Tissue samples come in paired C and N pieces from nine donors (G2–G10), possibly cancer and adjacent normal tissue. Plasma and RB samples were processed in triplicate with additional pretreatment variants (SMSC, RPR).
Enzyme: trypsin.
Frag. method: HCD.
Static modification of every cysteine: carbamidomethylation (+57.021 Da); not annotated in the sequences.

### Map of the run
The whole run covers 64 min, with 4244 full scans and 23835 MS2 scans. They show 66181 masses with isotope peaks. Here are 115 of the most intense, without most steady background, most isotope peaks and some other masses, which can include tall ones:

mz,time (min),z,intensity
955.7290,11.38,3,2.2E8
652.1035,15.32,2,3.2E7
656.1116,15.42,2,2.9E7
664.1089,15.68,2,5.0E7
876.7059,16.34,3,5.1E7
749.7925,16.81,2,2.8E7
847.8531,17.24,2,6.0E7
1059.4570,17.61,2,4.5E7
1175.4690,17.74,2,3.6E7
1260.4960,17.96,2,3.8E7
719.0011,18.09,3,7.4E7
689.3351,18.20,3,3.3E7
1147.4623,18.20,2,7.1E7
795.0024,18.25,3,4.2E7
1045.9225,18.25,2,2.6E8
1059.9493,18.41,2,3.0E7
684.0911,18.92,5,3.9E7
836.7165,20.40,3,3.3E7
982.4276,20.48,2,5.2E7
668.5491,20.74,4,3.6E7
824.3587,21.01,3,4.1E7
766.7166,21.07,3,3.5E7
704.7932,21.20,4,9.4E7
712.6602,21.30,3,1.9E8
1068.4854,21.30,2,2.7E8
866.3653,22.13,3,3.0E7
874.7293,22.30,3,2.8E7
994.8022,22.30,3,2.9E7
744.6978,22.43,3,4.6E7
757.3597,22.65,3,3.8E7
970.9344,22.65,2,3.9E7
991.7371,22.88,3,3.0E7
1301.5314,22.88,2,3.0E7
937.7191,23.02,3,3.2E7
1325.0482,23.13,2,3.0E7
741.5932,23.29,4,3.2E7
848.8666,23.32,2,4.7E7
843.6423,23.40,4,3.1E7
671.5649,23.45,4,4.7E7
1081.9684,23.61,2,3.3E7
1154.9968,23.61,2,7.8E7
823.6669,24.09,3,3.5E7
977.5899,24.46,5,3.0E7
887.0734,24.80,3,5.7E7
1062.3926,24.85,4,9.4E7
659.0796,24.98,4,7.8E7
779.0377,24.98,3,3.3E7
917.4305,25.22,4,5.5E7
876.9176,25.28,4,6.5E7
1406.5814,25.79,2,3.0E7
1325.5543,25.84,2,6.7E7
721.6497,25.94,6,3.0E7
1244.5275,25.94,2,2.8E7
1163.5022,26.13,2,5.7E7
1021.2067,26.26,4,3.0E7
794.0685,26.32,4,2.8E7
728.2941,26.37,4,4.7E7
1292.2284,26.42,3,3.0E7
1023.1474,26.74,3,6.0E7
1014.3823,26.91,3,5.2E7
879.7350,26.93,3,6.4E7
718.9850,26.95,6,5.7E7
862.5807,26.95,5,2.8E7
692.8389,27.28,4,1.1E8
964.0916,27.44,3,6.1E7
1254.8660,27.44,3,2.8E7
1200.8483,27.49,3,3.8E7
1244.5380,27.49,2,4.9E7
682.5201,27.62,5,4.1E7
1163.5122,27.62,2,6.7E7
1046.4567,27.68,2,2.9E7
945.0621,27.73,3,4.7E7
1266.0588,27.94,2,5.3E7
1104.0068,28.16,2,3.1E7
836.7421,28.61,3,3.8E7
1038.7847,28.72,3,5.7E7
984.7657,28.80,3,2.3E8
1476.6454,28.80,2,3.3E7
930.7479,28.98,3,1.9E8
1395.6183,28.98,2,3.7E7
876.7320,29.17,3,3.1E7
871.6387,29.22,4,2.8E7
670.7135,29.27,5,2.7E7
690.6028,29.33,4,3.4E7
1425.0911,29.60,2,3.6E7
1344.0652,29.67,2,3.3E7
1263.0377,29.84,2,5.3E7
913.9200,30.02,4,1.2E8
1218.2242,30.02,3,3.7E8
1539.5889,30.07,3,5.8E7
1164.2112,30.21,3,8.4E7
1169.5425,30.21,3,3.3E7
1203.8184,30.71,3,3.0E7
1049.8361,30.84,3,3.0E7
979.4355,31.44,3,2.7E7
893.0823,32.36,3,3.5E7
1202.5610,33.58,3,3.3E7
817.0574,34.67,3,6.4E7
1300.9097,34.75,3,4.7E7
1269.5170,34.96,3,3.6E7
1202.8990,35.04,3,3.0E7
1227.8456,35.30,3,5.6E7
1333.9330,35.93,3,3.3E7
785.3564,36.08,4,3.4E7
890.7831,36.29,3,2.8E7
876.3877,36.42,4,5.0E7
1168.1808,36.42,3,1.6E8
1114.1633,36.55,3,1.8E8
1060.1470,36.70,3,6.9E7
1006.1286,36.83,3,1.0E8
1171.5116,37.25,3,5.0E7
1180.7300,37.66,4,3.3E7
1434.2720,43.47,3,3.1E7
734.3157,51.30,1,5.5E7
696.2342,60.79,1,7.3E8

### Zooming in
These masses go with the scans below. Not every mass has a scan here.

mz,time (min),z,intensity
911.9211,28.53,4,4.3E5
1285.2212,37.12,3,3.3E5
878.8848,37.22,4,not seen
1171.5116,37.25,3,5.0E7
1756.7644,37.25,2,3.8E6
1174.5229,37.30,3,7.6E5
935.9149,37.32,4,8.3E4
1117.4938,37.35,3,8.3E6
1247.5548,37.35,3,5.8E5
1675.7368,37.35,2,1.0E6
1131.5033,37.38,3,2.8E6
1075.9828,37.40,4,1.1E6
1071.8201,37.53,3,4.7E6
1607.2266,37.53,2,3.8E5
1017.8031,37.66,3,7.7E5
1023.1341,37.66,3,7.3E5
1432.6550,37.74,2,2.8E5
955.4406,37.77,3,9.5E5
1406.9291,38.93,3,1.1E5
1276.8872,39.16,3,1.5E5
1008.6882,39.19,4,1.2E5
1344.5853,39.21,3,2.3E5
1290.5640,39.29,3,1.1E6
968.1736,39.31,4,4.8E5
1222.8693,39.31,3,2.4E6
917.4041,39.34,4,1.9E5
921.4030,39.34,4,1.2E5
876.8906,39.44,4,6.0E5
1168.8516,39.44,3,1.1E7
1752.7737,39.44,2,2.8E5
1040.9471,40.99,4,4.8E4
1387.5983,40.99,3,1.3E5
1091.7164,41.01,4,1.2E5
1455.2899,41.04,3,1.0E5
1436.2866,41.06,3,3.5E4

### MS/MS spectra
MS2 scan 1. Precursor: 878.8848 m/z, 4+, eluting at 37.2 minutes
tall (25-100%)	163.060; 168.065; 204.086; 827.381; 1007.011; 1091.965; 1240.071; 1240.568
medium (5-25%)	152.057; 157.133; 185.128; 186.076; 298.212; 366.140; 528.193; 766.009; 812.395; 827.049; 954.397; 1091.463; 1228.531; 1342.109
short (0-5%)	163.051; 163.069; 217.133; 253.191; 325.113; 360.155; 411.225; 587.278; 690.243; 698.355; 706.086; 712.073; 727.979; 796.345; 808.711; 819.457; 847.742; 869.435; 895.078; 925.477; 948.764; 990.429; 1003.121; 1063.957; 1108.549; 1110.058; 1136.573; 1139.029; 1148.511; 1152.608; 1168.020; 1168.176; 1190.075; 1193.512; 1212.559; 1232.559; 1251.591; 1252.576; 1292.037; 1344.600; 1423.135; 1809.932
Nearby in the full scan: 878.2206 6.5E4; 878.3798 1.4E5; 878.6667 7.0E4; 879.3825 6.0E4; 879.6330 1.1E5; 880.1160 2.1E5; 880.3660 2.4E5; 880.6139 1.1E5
Matched peaks:
411.225,y3
698.355,y5
812.395,y6
925.477,y7
1152.608,y9
168.065,oxonium HexNAc-2H2O
186.076,oxonium HexNAc-H2O
204.086,oxonium HexNAc
366.140,oxonium HexHexNAc
528.193,oxonium Hex2HexNAc
1007.011,Y1++
1108.549,Y2++
1809.932,Y0
Proposed peptide: LN(HexNAc2Hex8)DTTLQVLNTWYTK
Certainty: 0.90
Alternative assignments: none in contention

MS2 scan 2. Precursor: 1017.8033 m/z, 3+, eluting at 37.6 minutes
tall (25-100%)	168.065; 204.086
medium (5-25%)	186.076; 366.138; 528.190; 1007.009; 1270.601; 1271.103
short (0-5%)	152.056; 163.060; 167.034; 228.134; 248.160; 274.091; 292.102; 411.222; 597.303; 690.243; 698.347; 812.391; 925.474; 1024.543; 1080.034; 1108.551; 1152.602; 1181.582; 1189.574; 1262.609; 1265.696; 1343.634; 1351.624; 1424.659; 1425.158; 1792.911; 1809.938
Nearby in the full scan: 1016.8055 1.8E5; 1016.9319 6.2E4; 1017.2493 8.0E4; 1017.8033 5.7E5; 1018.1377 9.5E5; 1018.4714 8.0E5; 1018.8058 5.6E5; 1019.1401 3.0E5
Matched peaks:
248.160,y2
411.222,y3
597.303,y4
698.347,y5
812.391,y6
925.474,y7
1024.543,y8
1152.602,y9
1265.696,y10
228.134,b2
168.065,oxonium HexNAc-2H2O
186.076,oxonium HexNAc-H2O
204.086,oxonium HexNAc
366.138,oxonium HexHexNAc
528.190,oxonium Hex2HexNAc
1007.009,Y1++
1080.034,Y1+Fuc++
1108.551,Y2++
1181.582,Y2+Fuc++
1189.574,Y3++
1270.601,Y4++
1351.624,Y5++
1809.938,Y0
1271.103,Y4++ isotope
Proposed peptide: LNDTTLQVLNTWYTK with an N-glycan of about 1241 Da, composition not settled
Certainty: 0.90
Alternative assignments: none in contention

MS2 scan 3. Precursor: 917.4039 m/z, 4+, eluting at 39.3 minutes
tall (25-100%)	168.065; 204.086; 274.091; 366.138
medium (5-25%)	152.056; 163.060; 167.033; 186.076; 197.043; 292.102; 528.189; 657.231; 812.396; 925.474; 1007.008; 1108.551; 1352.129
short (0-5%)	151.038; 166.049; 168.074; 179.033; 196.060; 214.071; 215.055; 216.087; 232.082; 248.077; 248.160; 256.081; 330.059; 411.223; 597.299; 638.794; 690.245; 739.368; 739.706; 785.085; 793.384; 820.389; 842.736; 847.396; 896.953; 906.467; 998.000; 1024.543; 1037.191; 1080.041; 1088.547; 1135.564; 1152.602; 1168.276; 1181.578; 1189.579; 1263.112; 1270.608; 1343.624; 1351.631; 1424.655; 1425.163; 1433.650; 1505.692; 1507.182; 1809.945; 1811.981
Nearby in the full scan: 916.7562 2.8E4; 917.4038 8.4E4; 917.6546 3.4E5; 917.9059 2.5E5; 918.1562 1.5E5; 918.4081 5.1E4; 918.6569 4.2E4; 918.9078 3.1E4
Matched peaks:
248.160,y2
411.223,y3
597.299,y4
812.396,y6
925.474,y7
1024.543,y8
1152.602,y9
168.065,oxonium HexNAc-2H2O
186.076,oxonium HexNAc-H2O
204.086,oxonium HexNAc
274.091,oxonium NeuAc-H2O
292.102,oxonium NeuAc
366.138,oxonium HexHexNAc
528.189,oxonium Hex2HexNAc
657.231,oxonium HexHexNAcNeuAc
739.368,Y2+++
793.384,Y3+++
847.396,Y4+++
1007.008,Y1++
1080.041,Y1+Fuc++
1108.551,Y2++
1181.578,Y2+Fuc++
1189.579,Y3++
1270.608,Y4++
1351.631,Y5++
1809.945,Y0
739.706,Y2+++ isotope
1352.129,Y5++ isotope
Proposed peptide: LN(HexNAc3Hex5Fuc1NeuAc1)DTTLQVLNTWYTK
Certainty: 0.90
Alternative assignments: none in contention

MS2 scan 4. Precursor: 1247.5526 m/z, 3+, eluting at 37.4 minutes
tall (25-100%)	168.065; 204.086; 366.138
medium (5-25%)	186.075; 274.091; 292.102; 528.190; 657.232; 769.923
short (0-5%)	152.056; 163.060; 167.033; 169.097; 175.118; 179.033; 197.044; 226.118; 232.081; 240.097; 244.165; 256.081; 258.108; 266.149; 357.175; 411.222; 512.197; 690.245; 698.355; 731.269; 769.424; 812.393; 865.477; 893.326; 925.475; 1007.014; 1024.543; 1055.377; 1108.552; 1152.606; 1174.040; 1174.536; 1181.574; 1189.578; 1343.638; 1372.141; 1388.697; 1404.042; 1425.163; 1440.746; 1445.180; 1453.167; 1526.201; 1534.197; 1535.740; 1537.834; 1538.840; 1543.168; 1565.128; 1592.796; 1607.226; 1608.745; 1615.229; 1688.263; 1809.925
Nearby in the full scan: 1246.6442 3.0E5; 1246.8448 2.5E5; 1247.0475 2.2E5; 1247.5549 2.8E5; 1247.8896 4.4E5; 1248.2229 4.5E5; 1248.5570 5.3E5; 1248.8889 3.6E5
Matched peaks:
411.222,y3
698.355,y5
812.393,y6
925.475,y7
1024.543,y8
1152.606,y9
168.065,oxonium HexNAc-2H2O
186.075,oxonium HexNAc-H2O
204.086,oxonium HexNAc
366.138,oxonium HexHexNAc
512.197,oxonium HexHexNAcFuc
528.190,oxonium Hex2HexNAc
1007.014,Y1++
1108.552,Y2++
1181.574,Y2+Fuc++
1189.578,Y3++
1809.925,Y0
Proposed peptide: LNDTTLQVLNTWYTK, glycosylated (about 1931 Da of glycan, composition uncertain)
Certainty: 0.90
Alternative assignments: none in contention

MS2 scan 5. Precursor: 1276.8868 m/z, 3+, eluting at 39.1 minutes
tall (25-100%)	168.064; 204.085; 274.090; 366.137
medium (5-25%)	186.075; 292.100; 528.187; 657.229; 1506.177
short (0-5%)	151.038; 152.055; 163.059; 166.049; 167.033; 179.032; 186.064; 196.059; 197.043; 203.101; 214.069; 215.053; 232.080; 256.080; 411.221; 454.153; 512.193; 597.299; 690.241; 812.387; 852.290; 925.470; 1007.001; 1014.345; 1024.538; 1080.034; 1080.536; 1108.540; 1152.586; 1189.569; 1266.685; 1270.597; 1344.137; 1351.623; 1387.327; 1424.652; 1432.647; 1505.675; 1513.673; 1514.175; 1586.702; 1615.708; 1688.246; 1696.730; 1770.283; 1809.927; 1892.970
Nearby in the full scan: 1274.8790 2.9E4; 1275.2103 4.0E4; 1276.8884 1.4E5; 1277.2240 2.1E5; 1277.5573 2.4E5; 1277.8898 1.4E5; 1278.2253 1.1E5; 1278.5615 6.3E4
Matched peaks:
411.221,y3
597.299,y4
812.387,y6
925.470,y7
1024.538,y8
1152.586,y9
168.064,oxonium HexNAc-2H2O
186.075,oxonium HexNAc-H2O
204.085,oxonium HexNAc
274.090,oxonium NeuAc-H2O
292.100,oxonium NeuAc
366.137,oxonium HexHexNAc
512.193,oxonium HexHexNAcFuc
528.187,oxonium Hex2HexNAc
657.229,oxonium HexHexNAcNeuAc
1007.001,Y1++
1080.034,Y1+Fuc++
1108.540,Y2++
1189.569,Y3++
1270.597,Y4++
1351.623,Y5++
1809.927,Y0
203.101,int(TT)
1080.536,Y1+Fuc++ isotope
Proposed peptide: LN(HexNAc3Hex6Fuc1NeuAc1)DTTLQVLNTWYTK
Certainty: 0.90
Alternative assignments: none in contention

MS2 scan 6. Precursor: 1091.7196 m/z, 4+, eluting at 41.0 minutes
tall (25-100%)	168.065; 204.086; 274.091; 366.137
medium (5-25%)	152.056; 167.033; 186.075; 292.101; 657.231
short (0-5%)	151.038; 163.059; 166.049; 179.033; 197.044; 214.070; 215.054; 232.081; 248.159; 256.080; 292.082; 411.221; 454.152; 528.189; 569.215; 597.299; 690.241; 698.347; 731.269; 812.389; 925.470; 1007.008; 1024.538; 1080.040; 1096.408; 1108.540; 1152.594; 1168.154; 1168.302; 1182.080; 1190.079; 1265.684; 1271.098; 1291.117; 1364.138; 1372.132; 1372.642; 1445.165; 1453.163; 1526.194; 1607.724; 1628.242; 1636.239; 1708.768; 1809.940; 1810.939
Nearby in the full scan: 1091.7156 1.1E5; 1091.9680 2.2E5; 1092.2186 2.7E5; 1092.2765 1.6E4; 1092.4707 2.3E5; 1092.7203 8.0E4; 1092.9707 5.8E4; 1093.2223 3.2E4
Matched peaks:
248.159,y2
411.221,y3
597.299,y4
698.347,y5
812.389,y6
925.470,y7
1024.538,y8
1152.594,y9
1265.684,y10
168.065,oxonium HexNAc-2H2O
186.075,oxonium HexNAc-H2O
204.086,oxonium HexNAc
274.091,oxonium NeuAc-H2O
292.101,oxonium NeuAc
366.137,oxonium HexHexNAc
528.189,oxonium Hex2HexNAc
657.231,oxonium HexHexNAcNeuAc
1007.008,Y1++
1080.040,Y1+Fuc++
1108.540,Y2++
1809.940,Y0
1810.939,Y0 isotope
Proposed peptide: LN(HexNAc5Hex5Fuc1NeuAc2)DTTLQVLNTWYTK
Certainty: 0.90
Alternative assignments: none in contention

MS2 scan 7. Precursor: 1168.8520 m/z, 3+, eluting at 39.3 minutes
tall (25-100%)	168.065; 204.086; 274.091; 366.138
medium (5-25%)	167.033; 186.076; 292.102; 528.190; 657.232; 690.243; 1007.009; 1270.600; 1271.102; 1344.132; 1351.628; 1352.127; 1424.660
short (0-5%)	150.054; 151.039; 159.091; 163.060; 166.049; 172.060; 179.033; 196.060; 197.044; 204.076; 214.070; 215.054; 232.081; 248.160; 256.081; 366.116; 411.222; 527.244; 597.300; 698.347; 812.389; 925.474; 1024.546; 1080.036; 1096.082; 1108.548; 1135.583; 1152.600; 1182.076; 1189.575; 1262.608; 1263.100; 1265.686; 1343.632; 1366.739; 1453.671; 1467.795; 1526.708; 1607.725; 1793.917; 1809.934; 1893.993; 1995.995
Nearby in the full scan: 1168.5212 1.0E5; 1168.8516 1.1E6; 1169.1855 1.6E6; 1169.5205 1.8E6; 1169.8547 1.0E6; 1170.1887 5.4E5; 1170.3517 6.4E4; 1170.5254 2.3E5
Matched peaks:
248.160,y2
411.222,y3
597.300,y4
698.347,y5
812.389,y6
925.474,y7
1024.546,y8
1152.600,y9
1265.686,y10
1366.739,y11
1135.583,y9-NH3
527.244,b5-H2O
168.065,oxonium HexNAc-2H2O
186.076,oxonium HexNAc-H2O
204.086,oxonium HexNAc
274.091,oxonium NeuAc-H2O
292.102,oxonium NeuAc
366.138,oxonium HexHexNAc
528.190,oxonium Hex2HexNAc
657.232,oxonium HexHexNAcNeuAc
1007.009,Y1++
1080.036,Y1+Fuc++
1108.548,Y2++
1189.575,Y3++
1270.600,Y4++
1351.628,Y5++
1809.934,Y0
159.091,Imm-W
1271.102,Y4++ isotope
1352.127,Y5++ isotope
Proposed peptide: LN(HexNAc3Hex4Fuc1NeuAc1)DTTLQVLNTWYTK
Certainty: 0.90
Alternative assignments: none in contention

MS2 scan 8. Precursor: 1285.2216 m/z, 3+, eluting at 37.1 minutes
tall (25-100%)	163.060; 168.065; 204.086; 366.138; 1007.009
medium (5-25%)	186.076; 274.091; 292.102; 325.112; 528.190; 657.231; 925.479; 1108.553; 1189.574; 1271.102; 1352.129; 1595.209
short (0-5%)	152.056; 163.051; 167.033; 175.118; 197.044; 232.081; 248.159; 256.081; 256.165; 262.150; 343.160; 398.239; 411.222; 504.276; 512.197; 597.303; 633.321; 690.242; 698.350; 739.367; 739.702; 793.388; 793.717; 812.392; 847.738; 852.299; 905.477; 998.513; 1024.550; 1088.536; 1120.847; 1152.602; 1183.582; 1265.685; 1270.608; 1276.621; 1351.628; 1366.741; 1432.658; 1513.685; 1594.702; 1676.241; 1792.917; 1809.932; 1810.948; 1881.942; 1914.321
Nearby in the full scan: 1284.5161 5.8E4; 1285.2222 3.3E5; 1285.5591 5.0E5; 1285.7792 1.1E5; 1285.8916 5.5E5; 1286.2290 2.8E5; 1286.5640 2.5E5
Matched peaks:
248.159,y2
411.222,y3
597.303,y4
698.350,y5
812.392,y6
925.479,y7
1024.550,y8
1152.602,y9
1265.685,y10
1366.741,y11
343.160,b3
168.065,oxonium HexNAc-2H2O
186.076,oxonium HexNAc-H2O
204.086,oxonium HexNAc
274.091,oxonium NeuAc-H2O
292.102,oxonium NeuAc
366.138,oxonium HexHexNAc
512.197,oxonium HexHexNAcFuc
528.190,oxonium Hex2HexNAc
657.231,oxonium HexHexNAcNeuAc
739.367,Y2+++
793.388,Y3+++
905.477,Y0++
1007.009,Y1++
1108.553,Y2++
1189.574,Y3++
1270.608,Y4++
1351.628,Y5++
1809.932,Y0
739.702,Y2+++ isotope
793.717,Y3+++ isotope
1271.102,Y4++ isotope
1352.129,Y5++ isotope
1810.948,Y0 isotope
Proposed peptide: LNDTTLQVLNTWYTK plus an N-glycan near 2044 Da; its composition is open
Certainty: 0.90
Alternative assignments: none in contention

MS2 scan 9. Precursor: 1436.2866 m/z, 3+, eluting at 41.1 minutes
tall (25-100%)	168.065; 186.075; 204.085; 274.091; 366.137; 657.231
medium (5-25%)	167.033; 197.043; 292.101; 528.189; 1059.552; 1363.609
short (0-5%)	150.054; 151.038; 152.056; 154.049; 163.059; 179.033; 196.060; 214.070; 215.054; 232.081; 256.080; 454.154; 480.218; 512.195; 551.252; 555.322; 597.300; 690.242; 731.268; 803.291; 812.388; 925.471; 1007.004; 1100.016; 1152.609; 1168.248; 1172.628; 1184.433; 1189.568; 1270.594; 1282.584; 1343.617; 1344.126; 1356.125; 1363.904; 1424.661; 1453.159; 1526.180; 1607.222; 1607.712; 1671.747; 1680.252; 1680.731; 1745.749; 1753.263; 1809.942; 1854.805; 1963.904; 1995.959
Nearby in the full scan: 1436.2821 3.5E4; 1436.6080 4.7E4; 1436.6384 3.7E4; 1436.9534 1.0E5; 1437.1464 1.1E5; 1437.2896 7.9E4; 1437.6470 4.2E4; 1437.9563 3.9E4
Matched peaks:
597.300,y4
812.388,y6
925.471,y7
1152.609,y9
168.065,oxonium HexNAc-2H2O
186.075,oxonium HexNAc-H2O
204.085,oxonium HexNAc
274.091,oxonium NeuAc-H2O
292.101,oxonium NeuAc
366.137,oxonium HexHexNAc
512.195,oxonium HexHexNAcFuc
528.189,oxonium Hex2HexNAc
657.231,oxonium HexHexNAcNeuAc
1007.004,Y1++
1189.568,Y3++
1270.594,Y4++
1809.942,Y0
Proposed peptide: LNDTTLQVLNTWYTK carrying about 2497 Da of N-glycan of unsettled composition
Certainty: 0.90
Alternative assignments: none in contention

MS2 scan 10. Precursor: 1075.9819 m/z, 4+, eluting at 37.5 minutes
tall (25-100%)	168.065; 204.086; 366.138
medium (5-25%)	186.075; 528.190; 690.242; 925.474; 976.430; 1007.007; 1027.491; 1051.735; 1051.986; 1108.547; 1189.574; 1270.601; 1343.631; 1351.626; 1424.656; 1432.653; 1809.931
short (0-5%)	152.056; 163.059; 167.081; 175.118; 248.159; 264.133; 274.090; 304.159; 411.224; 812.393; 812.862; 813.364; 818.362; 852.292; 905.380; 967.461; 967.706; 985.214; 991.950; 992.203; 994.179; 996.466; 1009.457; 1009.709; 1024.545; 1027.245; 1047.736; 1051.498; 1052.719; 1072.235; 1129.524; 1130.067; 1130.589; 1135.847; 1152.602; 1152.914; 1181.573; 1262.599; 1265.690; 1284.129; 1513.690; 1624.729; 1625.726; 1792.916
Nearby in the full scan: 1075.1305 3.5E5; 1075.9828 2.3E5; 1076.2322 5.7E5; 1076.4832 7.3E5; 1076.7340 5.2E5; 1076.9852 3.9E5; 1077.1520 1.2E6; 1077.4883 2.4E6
Matched peaks:
248.159,y2
411.224,y3
812.393,y6
925.474,y7
1024.545,y8
1152.602,y9
1265.690,y10
168.065,oxonium HexNAc-2H2O
186.075,oxonium HexNAc-H2O
204.086,oxonium HexNAc
274.090,oxonium NeuAc-H2O
366.138,oxonium HexHexNAc
528.190,oxonium Hex2HexNAc
1007.007,Y1++
1108.547,Y2++
1181.573,Y2+Fuc++
1189.574,Y3++
1270.601,Y4++
1351.626,Y5++
1809.931,Y0
Proposed peptide: LNDTTLQVLNTWYTK carrying about 2491 Da of N-glycan of unsettled composition
Certainty: 0.90
Alternative assignments: none in contention

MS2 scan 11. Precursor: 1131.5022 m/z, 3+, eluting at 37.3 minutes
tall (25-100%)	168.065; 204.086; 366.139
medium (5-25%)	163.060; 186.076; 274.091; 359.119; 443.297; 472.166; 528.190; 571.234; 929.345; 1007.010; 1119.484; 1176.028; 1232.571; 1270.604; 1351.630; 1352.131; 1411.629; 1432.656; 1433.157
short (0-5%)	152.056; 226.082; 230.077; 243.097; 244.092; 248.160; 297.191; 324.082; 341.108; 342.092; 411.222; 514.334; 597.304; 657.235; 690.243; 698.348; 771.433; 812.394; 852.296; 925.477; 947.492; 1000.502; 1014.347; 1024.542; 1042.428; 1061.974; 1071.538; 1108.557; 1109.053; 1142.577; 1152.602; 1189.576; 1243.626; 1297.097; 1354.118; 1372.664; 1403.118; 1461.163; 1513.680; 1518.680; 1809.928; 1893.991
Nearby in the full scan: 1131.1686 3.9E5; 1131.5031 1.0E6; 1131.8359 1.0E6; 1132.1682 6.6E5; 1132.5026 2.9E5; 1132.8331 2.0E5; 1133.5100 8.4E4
Matched peaks:
248.160,y2
411.222,y3
597.304,y4
698.348,y5
812.394,y6
925.477,y7
1024.542,y8
1152.602,y9
168.065,oxonium HexNAc-2H2O
186.076,oxonium HexNAc-H2O
204.086,oxonium HexNAc
366.139,oxonium HexHexNAc
528.190,oxonium Hex2HexNAc
1007.010,Y1++
1108.557,Y2++
1189.576,Y3++
1270.604,Y4++
1351.630,Y5++
1809.928,Y0
230.077,int(ND)
1109.053,Y2++ isotope
1352.131,Y5++ isotope
Proposed peptide: LNDTTLQVLNTWYTK, glycosylated (about 1582 Da of glycan, composition uncertain), taking the precursor as the M+1 isotope peak
Certainty: 0.90
Alternative assignments: none in contention

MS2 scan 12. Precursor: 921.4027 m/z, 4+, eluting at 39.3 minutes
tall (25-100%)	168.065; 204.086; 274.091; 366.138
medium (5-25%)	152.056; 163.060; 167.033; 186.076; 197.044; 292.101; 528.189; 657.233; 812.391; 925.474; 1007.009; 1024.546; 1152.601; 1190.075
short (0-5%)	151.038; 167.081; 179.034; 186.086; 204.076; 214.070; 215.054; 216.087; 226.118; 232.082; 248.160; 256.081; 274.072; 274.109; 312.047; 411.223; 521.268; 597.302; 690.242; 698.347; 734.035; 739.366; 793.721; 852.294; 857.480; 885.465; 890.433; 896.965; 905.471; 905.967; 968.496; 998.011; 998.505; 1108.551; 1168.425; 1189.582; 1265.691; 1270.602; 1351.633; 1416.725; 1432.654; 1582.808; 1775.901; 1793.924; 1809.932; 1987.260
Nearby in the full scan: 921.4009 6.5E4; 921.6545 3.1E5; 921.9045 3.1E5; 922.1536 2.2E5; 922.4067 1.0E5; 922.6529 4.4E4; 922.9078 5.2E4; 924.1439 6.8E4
Matched peaks:
248.160,y2
411.223,y3
597.302,y4
698.347,y5
812.391,y6
925.474,y7
1024.546,y8
1152.601,y9
1265.691,y10
1582.808,y13
885.465,b8
168.065,oxonium HexNAc-2H2O
186.076,oxonium HexNAc-H2O
204.086,oxonium HexNAc
274.091,oxonium NeuAc-H2O
292.101,oxonium NeuAc
366.138,oxonium HexHexNAc
528.189,oxonium Hex2HexNAc
657.233,oxonium HexHexNAcNeuAc
739.366,Y2+++
905.471,Y0++
1007.009,Y1++
1108.551,Y2++
1189.582,Y3++
1270.602,Y4++
1351.633,Y5++
1809.932,Y0
905.967,Y0++ isotope
1190.075,Y3++ isotope
Proposed peptide: LN(HexNAc3Hex6NeuAc1)DTTLQVLNTWYTK
Certainty: 0.90
Alternative assignments: none in contention

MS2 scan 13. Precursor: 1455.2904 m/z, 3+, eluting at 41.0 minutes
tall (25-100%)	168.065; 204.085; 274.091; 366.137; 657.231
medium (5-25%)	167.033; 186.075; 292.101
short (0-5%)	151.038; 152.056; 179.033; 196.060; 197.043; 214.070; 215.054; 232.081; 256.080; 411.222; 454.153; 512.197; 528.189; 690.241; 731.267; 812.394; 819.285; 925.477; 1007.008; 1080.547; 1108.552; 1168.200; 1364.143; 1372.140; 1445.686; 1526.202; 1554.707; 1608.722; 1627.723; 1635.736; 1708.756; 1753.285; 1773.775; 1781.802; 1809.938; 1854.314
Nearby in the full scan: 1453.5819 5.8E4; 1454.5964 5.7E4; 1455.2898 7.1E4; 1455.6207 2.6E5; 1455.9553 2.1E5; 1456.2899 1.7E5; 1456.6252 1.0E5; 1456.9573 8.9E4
Matched peaks:
411.222,y3
812.394,y6
925.477,y7
168.065,oxonium HexNAc-2H2O
186.075,oxonium HexNAc-H2O
204.085,oxonium HexNAc
274.091,oxonium NeuAc-H2O
292.101,oxonium NeuAc
366.137,oxonium HexHexNAc
512.197,oxonium HexHexNAcFuc
528.189,oxonium Hex2HexNAc
657.231,oxonium HexHexNAcNeuAc
1007.008,Y1++
1108.552,Y2++
1809.938,Y0
Proposed peptide: LN(HexNAc5Hex5Fuc1NeuAc2)DTTLQVLNTWYTK
Certainty: 0.90
Alternative assignments: none in contention

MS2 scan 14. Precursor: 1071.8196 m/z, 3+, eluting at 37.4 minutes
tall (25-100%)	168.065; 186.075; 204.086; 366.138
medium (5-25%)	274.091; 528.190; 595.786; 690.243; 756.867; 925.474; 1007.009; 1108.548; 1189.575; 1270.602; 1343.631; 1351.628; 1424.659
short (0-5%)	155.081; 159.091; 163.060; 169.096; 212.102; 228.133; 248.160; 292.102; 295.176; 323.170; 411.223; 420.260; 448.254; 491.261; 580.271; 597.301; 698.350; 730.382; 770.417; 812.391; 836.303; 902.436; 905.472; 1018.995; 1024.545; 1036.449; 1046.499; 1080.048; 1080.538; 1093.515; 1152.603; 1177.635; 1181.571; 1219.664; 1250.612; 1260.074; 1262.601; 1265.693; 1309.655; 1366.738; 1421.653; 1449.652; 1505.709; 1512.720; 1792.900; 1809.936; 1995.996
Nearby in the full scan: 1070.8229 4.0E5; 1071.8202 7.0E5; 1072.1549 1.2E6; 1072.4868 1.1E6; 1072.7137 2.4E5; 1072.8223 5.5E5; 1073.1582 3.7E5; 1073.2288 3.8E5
Matched peaks:
248.160,y2
411.223,y3
597.301,y4
698.350,y5
812.391,y6
925.474,y7
1024.545,y8
1152.603,y9
1265.693,y10
1366.738,y11
228.133,b2
580.271,y4-NH3
168.065,oxonium HexNAc-2H2O
186.075,oxonium HexNAc-H2O
204.086,oxonium HexNAc
366.138,oxonium HexHexNAc
528.190,oxonium Hex2HexNAc
905.472,Y0++
1007.009,Y1++
1080.048,Y1+Fuc++
1108.548,Y2++
1181.571,Y2+Fuc++
1189.575,Y3++
1270.602,Y4++
1351.628,Y5++
1809.936,Y0
159.091,Imm-W
Proposed peptide: LNDTTLQVLNTWYTK with an N-glycan of about 1404 Da, composition not settled
Certainty: 0.90
Alternative assignments: none in contention

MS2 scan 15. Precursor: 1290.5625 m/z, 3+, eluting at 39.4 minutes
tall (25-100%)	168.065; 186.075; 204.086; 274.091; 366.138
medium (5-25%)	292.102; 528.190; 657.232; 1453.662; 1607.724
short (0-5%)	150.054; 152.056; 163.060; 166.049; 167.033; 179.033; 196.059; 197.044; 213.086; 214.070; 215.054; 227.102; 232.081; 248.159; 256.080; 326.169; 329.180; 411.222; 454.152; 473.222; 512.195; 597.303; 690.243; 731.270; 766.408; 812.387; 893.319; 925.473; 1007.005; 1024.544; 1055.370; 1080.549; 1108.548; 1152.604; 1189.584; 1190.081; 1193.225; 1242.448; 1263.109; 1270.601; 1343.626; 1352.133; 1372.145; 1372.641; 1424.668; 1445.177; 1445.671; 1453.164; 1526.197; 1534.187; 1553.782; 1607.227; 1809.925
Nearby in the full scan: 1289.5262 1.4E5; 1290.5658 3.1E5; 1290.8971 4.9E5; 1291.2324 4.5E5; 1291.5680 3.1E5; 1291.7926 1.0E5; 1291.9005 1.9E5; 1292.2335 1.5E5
Matched peaks:
248.159,y2
411.222,y3
597.303,y4
812.387,y6
925.473,y7
1024.544,y8
1152.604,y9
168.065,oxonium HexNAc-2H2O
186.075,oxonium HexNAc-H2O
204.086,oxonium HexNAc
274.091,oxonium NeuAc-H2O
292.102,oxonium NeuAc
366.138,oxonium HexHexNAc
512.195,oxonium HexHexNAcFuc
528.190,oxonium Hex2HexNAc
657.232,oxonium HexHexNAcNeuAc
1007.005,Y1++
1108.548,Y2++
1189.584,Y3++
1270.601,Y4++
1809.925,Y0
329.180,int(LNT)
1190.081,Y3++ isotope
Proposed peptide: LN(HexNAc4Hex5Fuc1NeuAc1)DTTLQVLNTWYTK
Certainty: 0.90
Alternative assignments: none in contention

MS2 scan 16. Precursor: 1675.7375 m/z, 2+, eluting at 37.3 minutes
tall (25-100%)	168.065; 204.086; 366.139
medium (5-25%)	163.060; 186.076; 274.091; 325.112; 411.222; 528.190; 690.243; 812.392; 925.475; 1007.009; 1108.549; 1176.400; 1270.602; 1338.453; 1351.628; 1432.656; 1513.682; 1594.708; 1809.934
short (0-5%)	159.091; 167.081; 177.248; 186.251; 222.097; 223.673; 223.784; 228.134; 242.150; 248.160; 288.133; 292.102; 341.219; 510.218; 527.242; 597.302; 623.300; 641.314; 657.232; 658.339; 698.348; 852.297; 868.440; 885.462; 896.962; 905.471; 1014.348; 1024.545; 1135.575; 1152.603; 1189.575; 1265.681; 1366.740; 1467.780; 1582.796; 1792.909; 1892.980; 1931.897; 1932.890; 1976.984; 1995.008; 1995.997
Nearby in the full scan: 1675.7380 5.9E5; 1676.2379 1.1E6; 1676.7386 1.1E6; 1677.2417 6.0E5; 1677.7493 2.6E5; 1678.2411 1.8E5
Matched peaks:
248.160,y2
411.222,y3
597.302,y4
698.348,y5
812.392,y6
925.475,y7
1024.545,y8
1152.603,y9
1265.681,y10
1366.740,y11
1467.780,y12
1582.796,y13
228.134,b2
658.339,b6
885.462,b8
1135.575,y9-NH3
527.242,b5-H2O
641.314,b6-NH3
868.440,b8-NH3
168.065,oxonium HexNAc-2H2O
186.076,oxonium HexNAc-H2O
204.086,oxonium HexNAc
366.139,oxonium HexHexNAc
528.190,oxonium Hex2HexNAc
905.471,Y0++
1007.009,Y1++
1108.549,Y2++
1189.575,Y3++
1270.602,Y4++
1351.628,Y5++
1809.934,Y0
242.150,int(LQ)
288.133,int(TW)
341.219,int(LQV)
159.091,Imm-W
Proposed peptide: LNDTTLQVLNTWYTK with an N-glycan of about 1541 Da, composition not settled
Certainty: 0.90
Alternative assignments: none in contention

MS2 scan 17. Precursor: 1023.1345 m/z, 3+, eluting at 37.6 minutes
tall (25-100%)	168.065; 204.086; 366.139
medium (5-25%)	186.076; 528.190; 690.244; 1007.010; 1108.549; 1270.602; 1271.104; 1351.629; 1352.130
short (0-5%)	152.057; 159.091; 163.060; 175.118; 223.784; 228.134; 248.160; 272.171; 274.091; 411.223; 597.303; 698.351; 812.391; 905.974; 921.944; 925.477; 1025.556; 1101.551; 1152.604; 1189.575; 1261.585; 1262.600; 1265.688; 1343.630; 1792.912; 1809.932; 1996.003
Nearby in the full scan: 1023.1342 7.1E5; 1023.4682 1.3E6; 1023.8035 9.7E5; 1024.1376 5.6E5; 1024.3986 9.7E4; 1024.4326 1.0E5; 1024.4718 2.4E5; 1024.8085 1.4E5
Matched peaks:
248.160,y2
411.223,y3
597.303,y4
698.351,y5
812.391,y6
925.477,y7
1152.604,y9
1265.688,y10
228.134,b2
168.065,oxonium HexNAc-2H2O
186.076,oxonium HexNAc-H2O
204.086,oxonium HexNAc
366.139,oxonium HexHexNAc
528.190,oxonium Hex2HexNAc
1007.010,Y1++
1108.549,Y2++
1189.575,Y3++
1270.602,Y4++
1351.629,Y5++
1809.932,Y0
159.091,Imm-W
1271.104,Y4++ isotope
1352.130,Y5++ isotope
Proposed peptide: LN(HexNAc3Hex4)DTTLQVLNTWYTK
Certainty: 0.90
Alternative assignments: none in contention

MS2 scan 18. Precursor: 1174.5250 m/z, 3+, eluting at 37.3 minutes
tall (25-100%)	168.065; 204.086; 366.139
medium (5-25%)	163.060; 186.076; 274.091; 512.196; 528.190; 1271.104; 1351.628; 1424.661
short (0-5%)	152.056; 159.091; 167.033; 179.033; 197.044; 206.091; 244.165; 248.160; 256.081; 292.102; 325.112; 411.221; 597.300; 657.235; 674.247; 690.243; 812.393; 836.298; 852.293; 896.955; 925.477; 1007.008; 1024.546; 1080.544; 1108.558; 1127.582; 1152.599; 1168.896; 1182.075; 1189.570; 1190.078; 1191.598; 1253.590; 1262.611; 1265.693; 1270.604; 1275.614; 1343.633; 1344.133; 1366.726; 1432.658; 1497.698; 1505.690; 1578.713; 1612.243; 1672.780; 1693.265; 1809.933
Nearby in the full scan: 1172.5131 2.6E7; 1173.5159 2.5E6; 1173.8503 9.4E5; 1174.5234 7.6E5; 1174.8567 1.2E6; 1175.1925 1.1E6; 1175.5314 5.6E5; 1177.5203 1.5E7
Matched peaks:
248.160,y2
411.221,y3
597.300,y4
812.393,y6
925.477,y7
1024.546,y8
1152.599,y9
1265.693,y10
1366.726,y11
168.065,oxonium HexNAc-2H2O
186.076,oxonium HexNAc-H2O
204.086,oxonium HexNAc
366.139,oxonium HexHexNAc
512.196,oxonium HexHexNAcFuc
528.190,oxonium Hex2HexNAc
1007.008,Y1++
1108.558,Y2++
1189.570,Y3++
1270.604,Y4++
1351.628,Y5++
1809.933,Y0
159.091,Imm-W
1190.078,Y3++ isotope
1271.104,Y4++ isotope
Proposed peptide: LNDTTLQVLNTWYTK, glycosylated (about 1712 Da of glycan, composition uncertain)
Certainty: 0.90
Alternative assignments: none in contention

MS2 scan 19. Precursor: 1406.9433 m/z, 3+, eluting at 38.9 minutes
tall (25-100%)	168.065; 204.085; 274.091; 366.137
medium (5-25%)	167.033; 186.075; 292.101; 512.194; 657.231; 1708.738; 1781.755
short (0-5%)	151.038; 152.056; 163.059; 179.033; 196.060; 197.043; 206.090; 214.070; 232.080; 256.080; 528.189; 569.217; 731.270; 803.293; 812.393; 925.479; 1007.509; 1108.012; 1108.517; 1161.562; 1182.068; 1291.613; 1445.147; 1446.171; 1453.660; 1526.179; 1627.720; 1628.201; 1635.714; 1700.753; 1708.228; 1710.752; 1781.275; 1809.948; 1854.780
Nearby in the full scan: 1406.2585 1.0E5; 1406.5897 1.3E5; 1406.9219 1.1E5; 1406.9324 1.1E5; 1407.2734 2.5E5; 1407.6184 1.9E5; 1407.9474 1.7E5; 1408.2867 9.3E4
Matched peaks: none made
Proposed peptide: unknown

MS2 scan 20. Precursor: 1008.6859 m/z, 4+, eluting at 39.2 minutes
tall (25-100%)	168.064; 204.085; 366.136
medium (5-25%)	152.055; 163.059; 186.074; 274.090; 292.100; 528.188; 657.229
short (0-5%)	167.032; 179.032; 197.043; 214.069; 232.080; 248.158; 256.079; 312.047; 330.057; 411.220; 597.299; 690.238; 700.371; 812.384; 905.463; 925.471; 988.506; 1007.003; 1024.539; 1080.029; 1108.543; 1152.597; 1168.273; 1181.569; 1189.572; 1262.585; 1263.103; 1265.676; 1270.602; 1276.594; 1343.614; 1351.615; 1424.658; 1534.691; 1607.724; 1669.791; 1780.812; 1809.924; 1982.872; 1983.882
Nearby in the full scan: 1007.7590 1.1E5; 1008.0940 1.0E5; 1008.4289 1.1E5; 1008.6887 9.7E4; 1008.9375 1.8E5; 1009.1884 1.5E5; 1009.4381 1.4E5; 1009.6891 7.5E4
Matched peaks:
248.158,y2
411.220,y3
597.299,y4
812.384,y6
925.471,y7
1024.539,y8
1152.597,y9
1265.676,y10
168.064,oxonium HexNAc-2H2O
186.074,oxonium HexNAc-H2O
204.085,oxonium HexNAc
274.090,oxonium NeuAc-H2O
292.100,oxonium NeuAc
366.136,oxonium HexHexNAc
528.188,oxonium Hex2HexNAc
657.229,oxonium HexHexNAcNeuAc
905.463,Y0++
1007.003,Y1++
1080.029,Y1+Fuc++
1108.543,Y2++
1181.569,Y2+Fuc++
1189.572,Y3++
1270.602,Y4++
1351.615,Y5++
1809.924,Y0
Proposed peptide: LN(HexNAc4Hex6Fuc1NeuAc1)DTTLQVLNTWYTK
Certainty: 0.90
Alternative assignments: none in contention

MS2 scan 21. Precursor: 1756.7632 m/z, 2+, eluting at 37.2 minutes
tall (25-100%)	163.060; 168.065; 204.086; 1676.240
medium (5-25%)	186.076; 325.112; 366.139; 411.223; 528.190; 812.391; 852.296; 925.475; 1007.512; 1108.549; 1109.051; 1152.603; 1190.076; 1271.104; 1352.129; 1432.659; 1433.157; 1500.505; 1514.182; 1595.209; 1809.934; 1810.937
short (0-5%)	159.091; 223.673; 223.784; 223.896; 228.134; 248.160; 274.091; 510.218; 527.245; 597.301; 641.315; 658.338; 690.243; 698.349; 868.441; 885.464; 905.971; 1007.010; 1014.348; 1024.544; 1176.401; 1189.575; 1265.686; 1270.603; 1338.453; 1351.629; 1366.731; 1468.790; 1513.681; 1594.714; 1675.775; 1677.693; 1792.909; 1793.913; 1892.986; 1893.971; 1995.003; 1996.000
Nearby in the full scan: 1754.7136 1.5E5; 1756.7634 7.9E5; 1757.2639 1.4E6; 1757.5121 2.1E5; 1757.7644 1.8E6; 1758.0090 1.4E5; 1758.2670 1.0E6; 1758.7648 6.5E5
Matched peaks:
248.160,y2
411.223,y3
597.301,y4
698.349,y5
812.391,y6
925.475,y7
1024.544,y8
1152.603,y9
1265.686,y10
1366.731,y11
228.134,b2
658.338,b6
885.464,b8
1007.512,y8-NH3
527.245,b5-H2O
641.315,b6-NH3
868.441,b8-NH3
168.065,oxonium HexNAc-2H2O
186.076,oxonium HexNAc-H2O
204.086,oxonium HexNAc
366.139,oxonium HexHexNAc
528.190,oxonium Hex2HexNAc
1007.010,Y1++
1108.549,Y2++
1189.575,Y3++
1270.603,Y4++
1351.629,Y5++
1809.934,Y0
159.091,Imm-W
1109.051,Y2++ isotope
1190.076,Y3++ isotope
1271.104,Y4++ isotope
1352.129,Y5++ isotope
1810.937,Y0 isotope
Proposed peptide: LN(HexNAc2Hex8)DTTLQVLNTWYTK
Certainty: 0.90
Alternative assignments: none in contention

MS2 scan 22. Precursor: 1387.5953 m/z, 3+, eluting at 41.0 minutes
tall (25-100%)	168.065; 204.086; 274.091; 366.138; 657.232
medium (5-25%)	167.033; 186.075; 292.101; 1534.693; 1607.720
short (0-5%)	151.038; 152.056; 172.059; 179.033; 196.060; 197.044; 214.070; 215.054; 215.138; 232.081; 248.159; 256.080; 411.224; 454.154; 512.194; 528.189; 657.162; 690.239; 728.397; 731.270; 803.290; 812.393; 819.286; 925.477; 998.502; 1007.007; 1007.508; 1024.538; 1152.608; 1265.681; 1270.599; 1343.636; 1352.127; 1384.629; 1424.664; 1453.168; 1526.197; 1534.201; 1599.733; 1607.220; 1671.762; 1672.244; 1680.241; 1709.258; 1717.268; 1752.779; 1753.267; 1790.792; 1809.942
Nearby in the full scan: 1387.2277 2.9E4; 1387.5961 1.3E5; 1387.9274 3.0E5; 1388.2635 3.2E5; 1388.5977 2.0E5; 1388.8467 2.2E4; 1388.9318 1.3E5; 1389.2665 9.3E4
Matched peaks:
248.159,y2
411.224,y3
812.393,y6
925.477,y7
1024.538,y8
1152.608,y9
1265.681,y10
1007.508,y8-NH3
168.065,oxonium HexNAc-2H2O
186.075,oxonium HexNAc-H2O
204.086,oxonium HexNAc
274.091,oxonium NeuAc-H2O
292.101,oxonium NeuAc
366.138,oxonium HexHexNAc
512.194,oxonium HexHexNAcFuc
528.189,oxonium Hex2HexNAc
657.232,oxonium HexHexNAcNeuAc
1007.007,Y1++
1270.599,Y4++
1809.942,Y0
215.138,int(TL)
Proposed peptide: LN(HexNAc4Hex5Fuc1NeuAc2)DTTLQVLNTWYTK
Certainty: 0.90
Alternative assignments: none in contention

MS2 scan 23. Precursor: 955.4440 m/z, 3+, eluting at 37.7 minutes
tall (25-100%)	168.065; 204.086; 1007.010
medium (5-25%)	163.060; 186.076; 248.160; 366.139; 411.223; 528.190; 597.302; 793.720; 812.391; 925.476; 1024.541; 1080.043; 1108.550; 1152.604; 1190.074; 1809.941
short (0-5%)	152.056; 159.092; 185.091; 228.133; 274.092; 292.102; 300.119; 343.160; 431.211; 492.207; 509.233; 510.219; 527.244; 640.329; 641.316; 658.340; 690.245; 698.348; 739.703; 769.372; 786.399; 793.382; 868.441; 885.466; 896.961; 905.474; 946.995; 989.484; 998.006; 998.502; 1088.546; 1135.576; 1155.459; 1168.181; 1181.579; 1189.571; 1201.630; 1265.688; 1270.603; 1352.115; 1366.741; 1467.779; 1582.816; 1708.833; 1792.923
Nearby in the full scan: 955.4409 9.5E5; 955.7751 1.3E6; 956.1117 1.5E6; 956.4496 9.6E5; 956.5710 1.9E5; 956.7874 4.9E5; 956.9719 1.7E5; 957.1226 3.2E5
Matched peaks:
248.160,y2
411.223,y3
597.302,y4
698.348,y5
812.391,y6
925.476,y7
1024.541,y8
1152.604,y9
1265.688,y10
1366.741,y11
1467.779,y12
1582.816,y13
228.133,b2
343.160,b3
658.340,b6
786.399,b7
885.466,b8
1135.576,y9-NH3
527.244,b5-H2O
640.329,b6-H2O
641.316,b6-NH3
769.372,b7-NH3
868.441,b8-NH3
168.065,oxonium HexNAc-2H2O
186.076,oxonium HexNAc-H2O
204.086,oxonium HexNAc
366.139,oxonium HexHexNAc
528.190,oxonium Hex2HexNAc
793.382,Y3+++
905.474,Y0++
1007.010,Y1++
1108.550,Y2++
1189.571,Y3++
1270.603,Y4++
1809.941,Y0
431.211,int(DTTL)
159.092,Imm-W
793.720,Y3+++ isotope
1190.074,Y3++ isotope
Proposed peptide: LNDTTLQVLNTWYTK plus an N-glycan near 1054 Da; its composition is open
Certainty: 0.90
Alternative assignments: none in contention

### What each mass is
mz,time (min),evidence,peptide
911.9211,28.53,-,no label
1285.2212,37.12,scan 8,LNDTTLQVLNTWYTK plus an N-glycan near 2044 Da; its composition is open
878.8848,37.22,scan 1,LN(HexNAc2Hex8)DTTLQVLNTWYTK
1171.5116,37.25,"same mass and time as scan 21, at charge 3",LN(HexNAc2Hex8)DTTLQVLNTWYTK
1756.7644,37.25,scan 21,LN(HexNAc2Hex8)DTTLQVLNTWYTK
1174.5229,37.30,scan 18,"LNDTTLQVLNTWYTK with an N-glycan of about 1712 Da, composition not settled"
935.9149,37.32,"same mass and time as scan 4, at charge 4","LNDTTLQVLNTWYTK with an N-glycan of about 1931 Da, composition not settled"
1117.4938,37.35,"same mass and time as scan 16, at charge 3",LNDTTLQVLNTWYTK plus an N-glycan near 1541 Da; its composition is open
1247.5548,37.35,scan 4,"LNDTTLQVLNTWYTK, glycosylated (about 1931 Da of glycan, composition uncertain)"
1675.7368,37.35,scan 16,LNDTTLQVLNTWYTK carrying about 1541 Da of N-glycan of unsettled composition
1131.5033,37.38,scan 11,"LNDTTLQVLNTWYTK carrying about 1582 Da of N-glycan of unsettled composition, taking the precursor as the M+1 isotope peak"
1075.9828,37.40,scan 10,"LNDTTLQVLNTWYTK with an N-glycan of about 2491 Da, composition not settled"
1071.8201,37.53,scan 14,"LNDTTLQVLNTWYTK with an N-glycan of about 1404 Da, composition not settled"
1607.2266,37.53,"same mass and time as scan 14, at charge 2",LNDTTLQVLNTWYTK carrying about 1404 Da of N-glycan of unsettled composition
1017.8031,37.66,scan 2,LNDTTLQVLNTWYTK plus an N-glycan near 1241 Da; its composition is open
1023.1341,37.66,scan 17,LN(HexNAc3Hex4)DTTLQVLNTWYTK
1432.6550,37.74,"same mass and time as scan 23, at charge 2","LNDTTLQVLNTWYTK with an N-glycan of about 1054 Da, composition not settled"
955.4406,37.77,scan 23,"LNDTTLQVLNTWYTK with an N-glycan of about 1054 Da, composition not settled"
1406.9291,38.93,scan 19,no label
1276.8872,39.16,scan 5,LN(HexNAc3Hex6Fuc1NeuAc1)DTTLQVLNTWYTK
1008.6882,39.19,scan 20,LN(HexNAc4Hex6Fuc1NeuAc1)DTTLQVLNTWYTK
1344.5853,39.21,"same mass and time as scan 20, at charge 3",LN(HexNAc4Hex6Fuc1NeuAc1)DTTLQVLNTWYTK
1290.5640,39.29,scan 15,LN(HexNAc4Hex5Fuc1NeuAc1)DTTLQVLNTWYTK
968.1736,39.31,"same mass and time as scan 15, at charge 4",LN(HexNAc4Hex5Fuc1NeuAc1)DTTLQVLNTWYTK
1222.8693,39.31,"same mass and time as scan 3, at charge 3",LN(HexNAc3Hex5Fuc1NeuAc1)DTTLQVLNTWYTK
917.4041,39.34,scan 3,LN(HexNAc3Hex5Fuc1NeuAc1)DTTLQVLNTWYTK
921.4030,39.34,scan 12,LN(HexNAc3Hex6NeuAc1)DTTLQVLNTWYTK
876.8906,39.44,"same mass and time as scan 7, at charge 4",LN(HexNAc3Hex4Fuc1NeuAc1)DTTLQVLNTWYTK
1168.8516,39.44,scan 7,LN(HexNAc3Hex4Fuc1NeuAc1)DTTLQVLNTWYTK
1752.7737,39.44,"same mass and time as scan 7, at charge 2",LN(HexNAc3Hex4Fuc1NeuAc1)DTTLQVLNTWYTK
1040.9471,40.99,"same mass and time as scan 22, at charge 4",LN(HexNAc4Hex5Fuc1NeuAc2)DTTLQVLNTWYTK
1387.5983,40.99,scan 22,LN(HexNAc4Hex5Fuc1NeuAc2)DTTLQVLNTWYTK
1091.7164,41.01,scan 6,LN(HexNAc5Hex5Fuc1NeuAc2)DTTLQVLNTWYTK
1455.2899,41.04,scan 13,LN(HexNAc5Hex5Fuc1NeuAc2)DTTLQVLNTWYTK
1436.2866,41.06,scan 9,"LNDTTLQVLNTWYTK, glycosylated (about 2497 Da of glycan, composition uncertain)"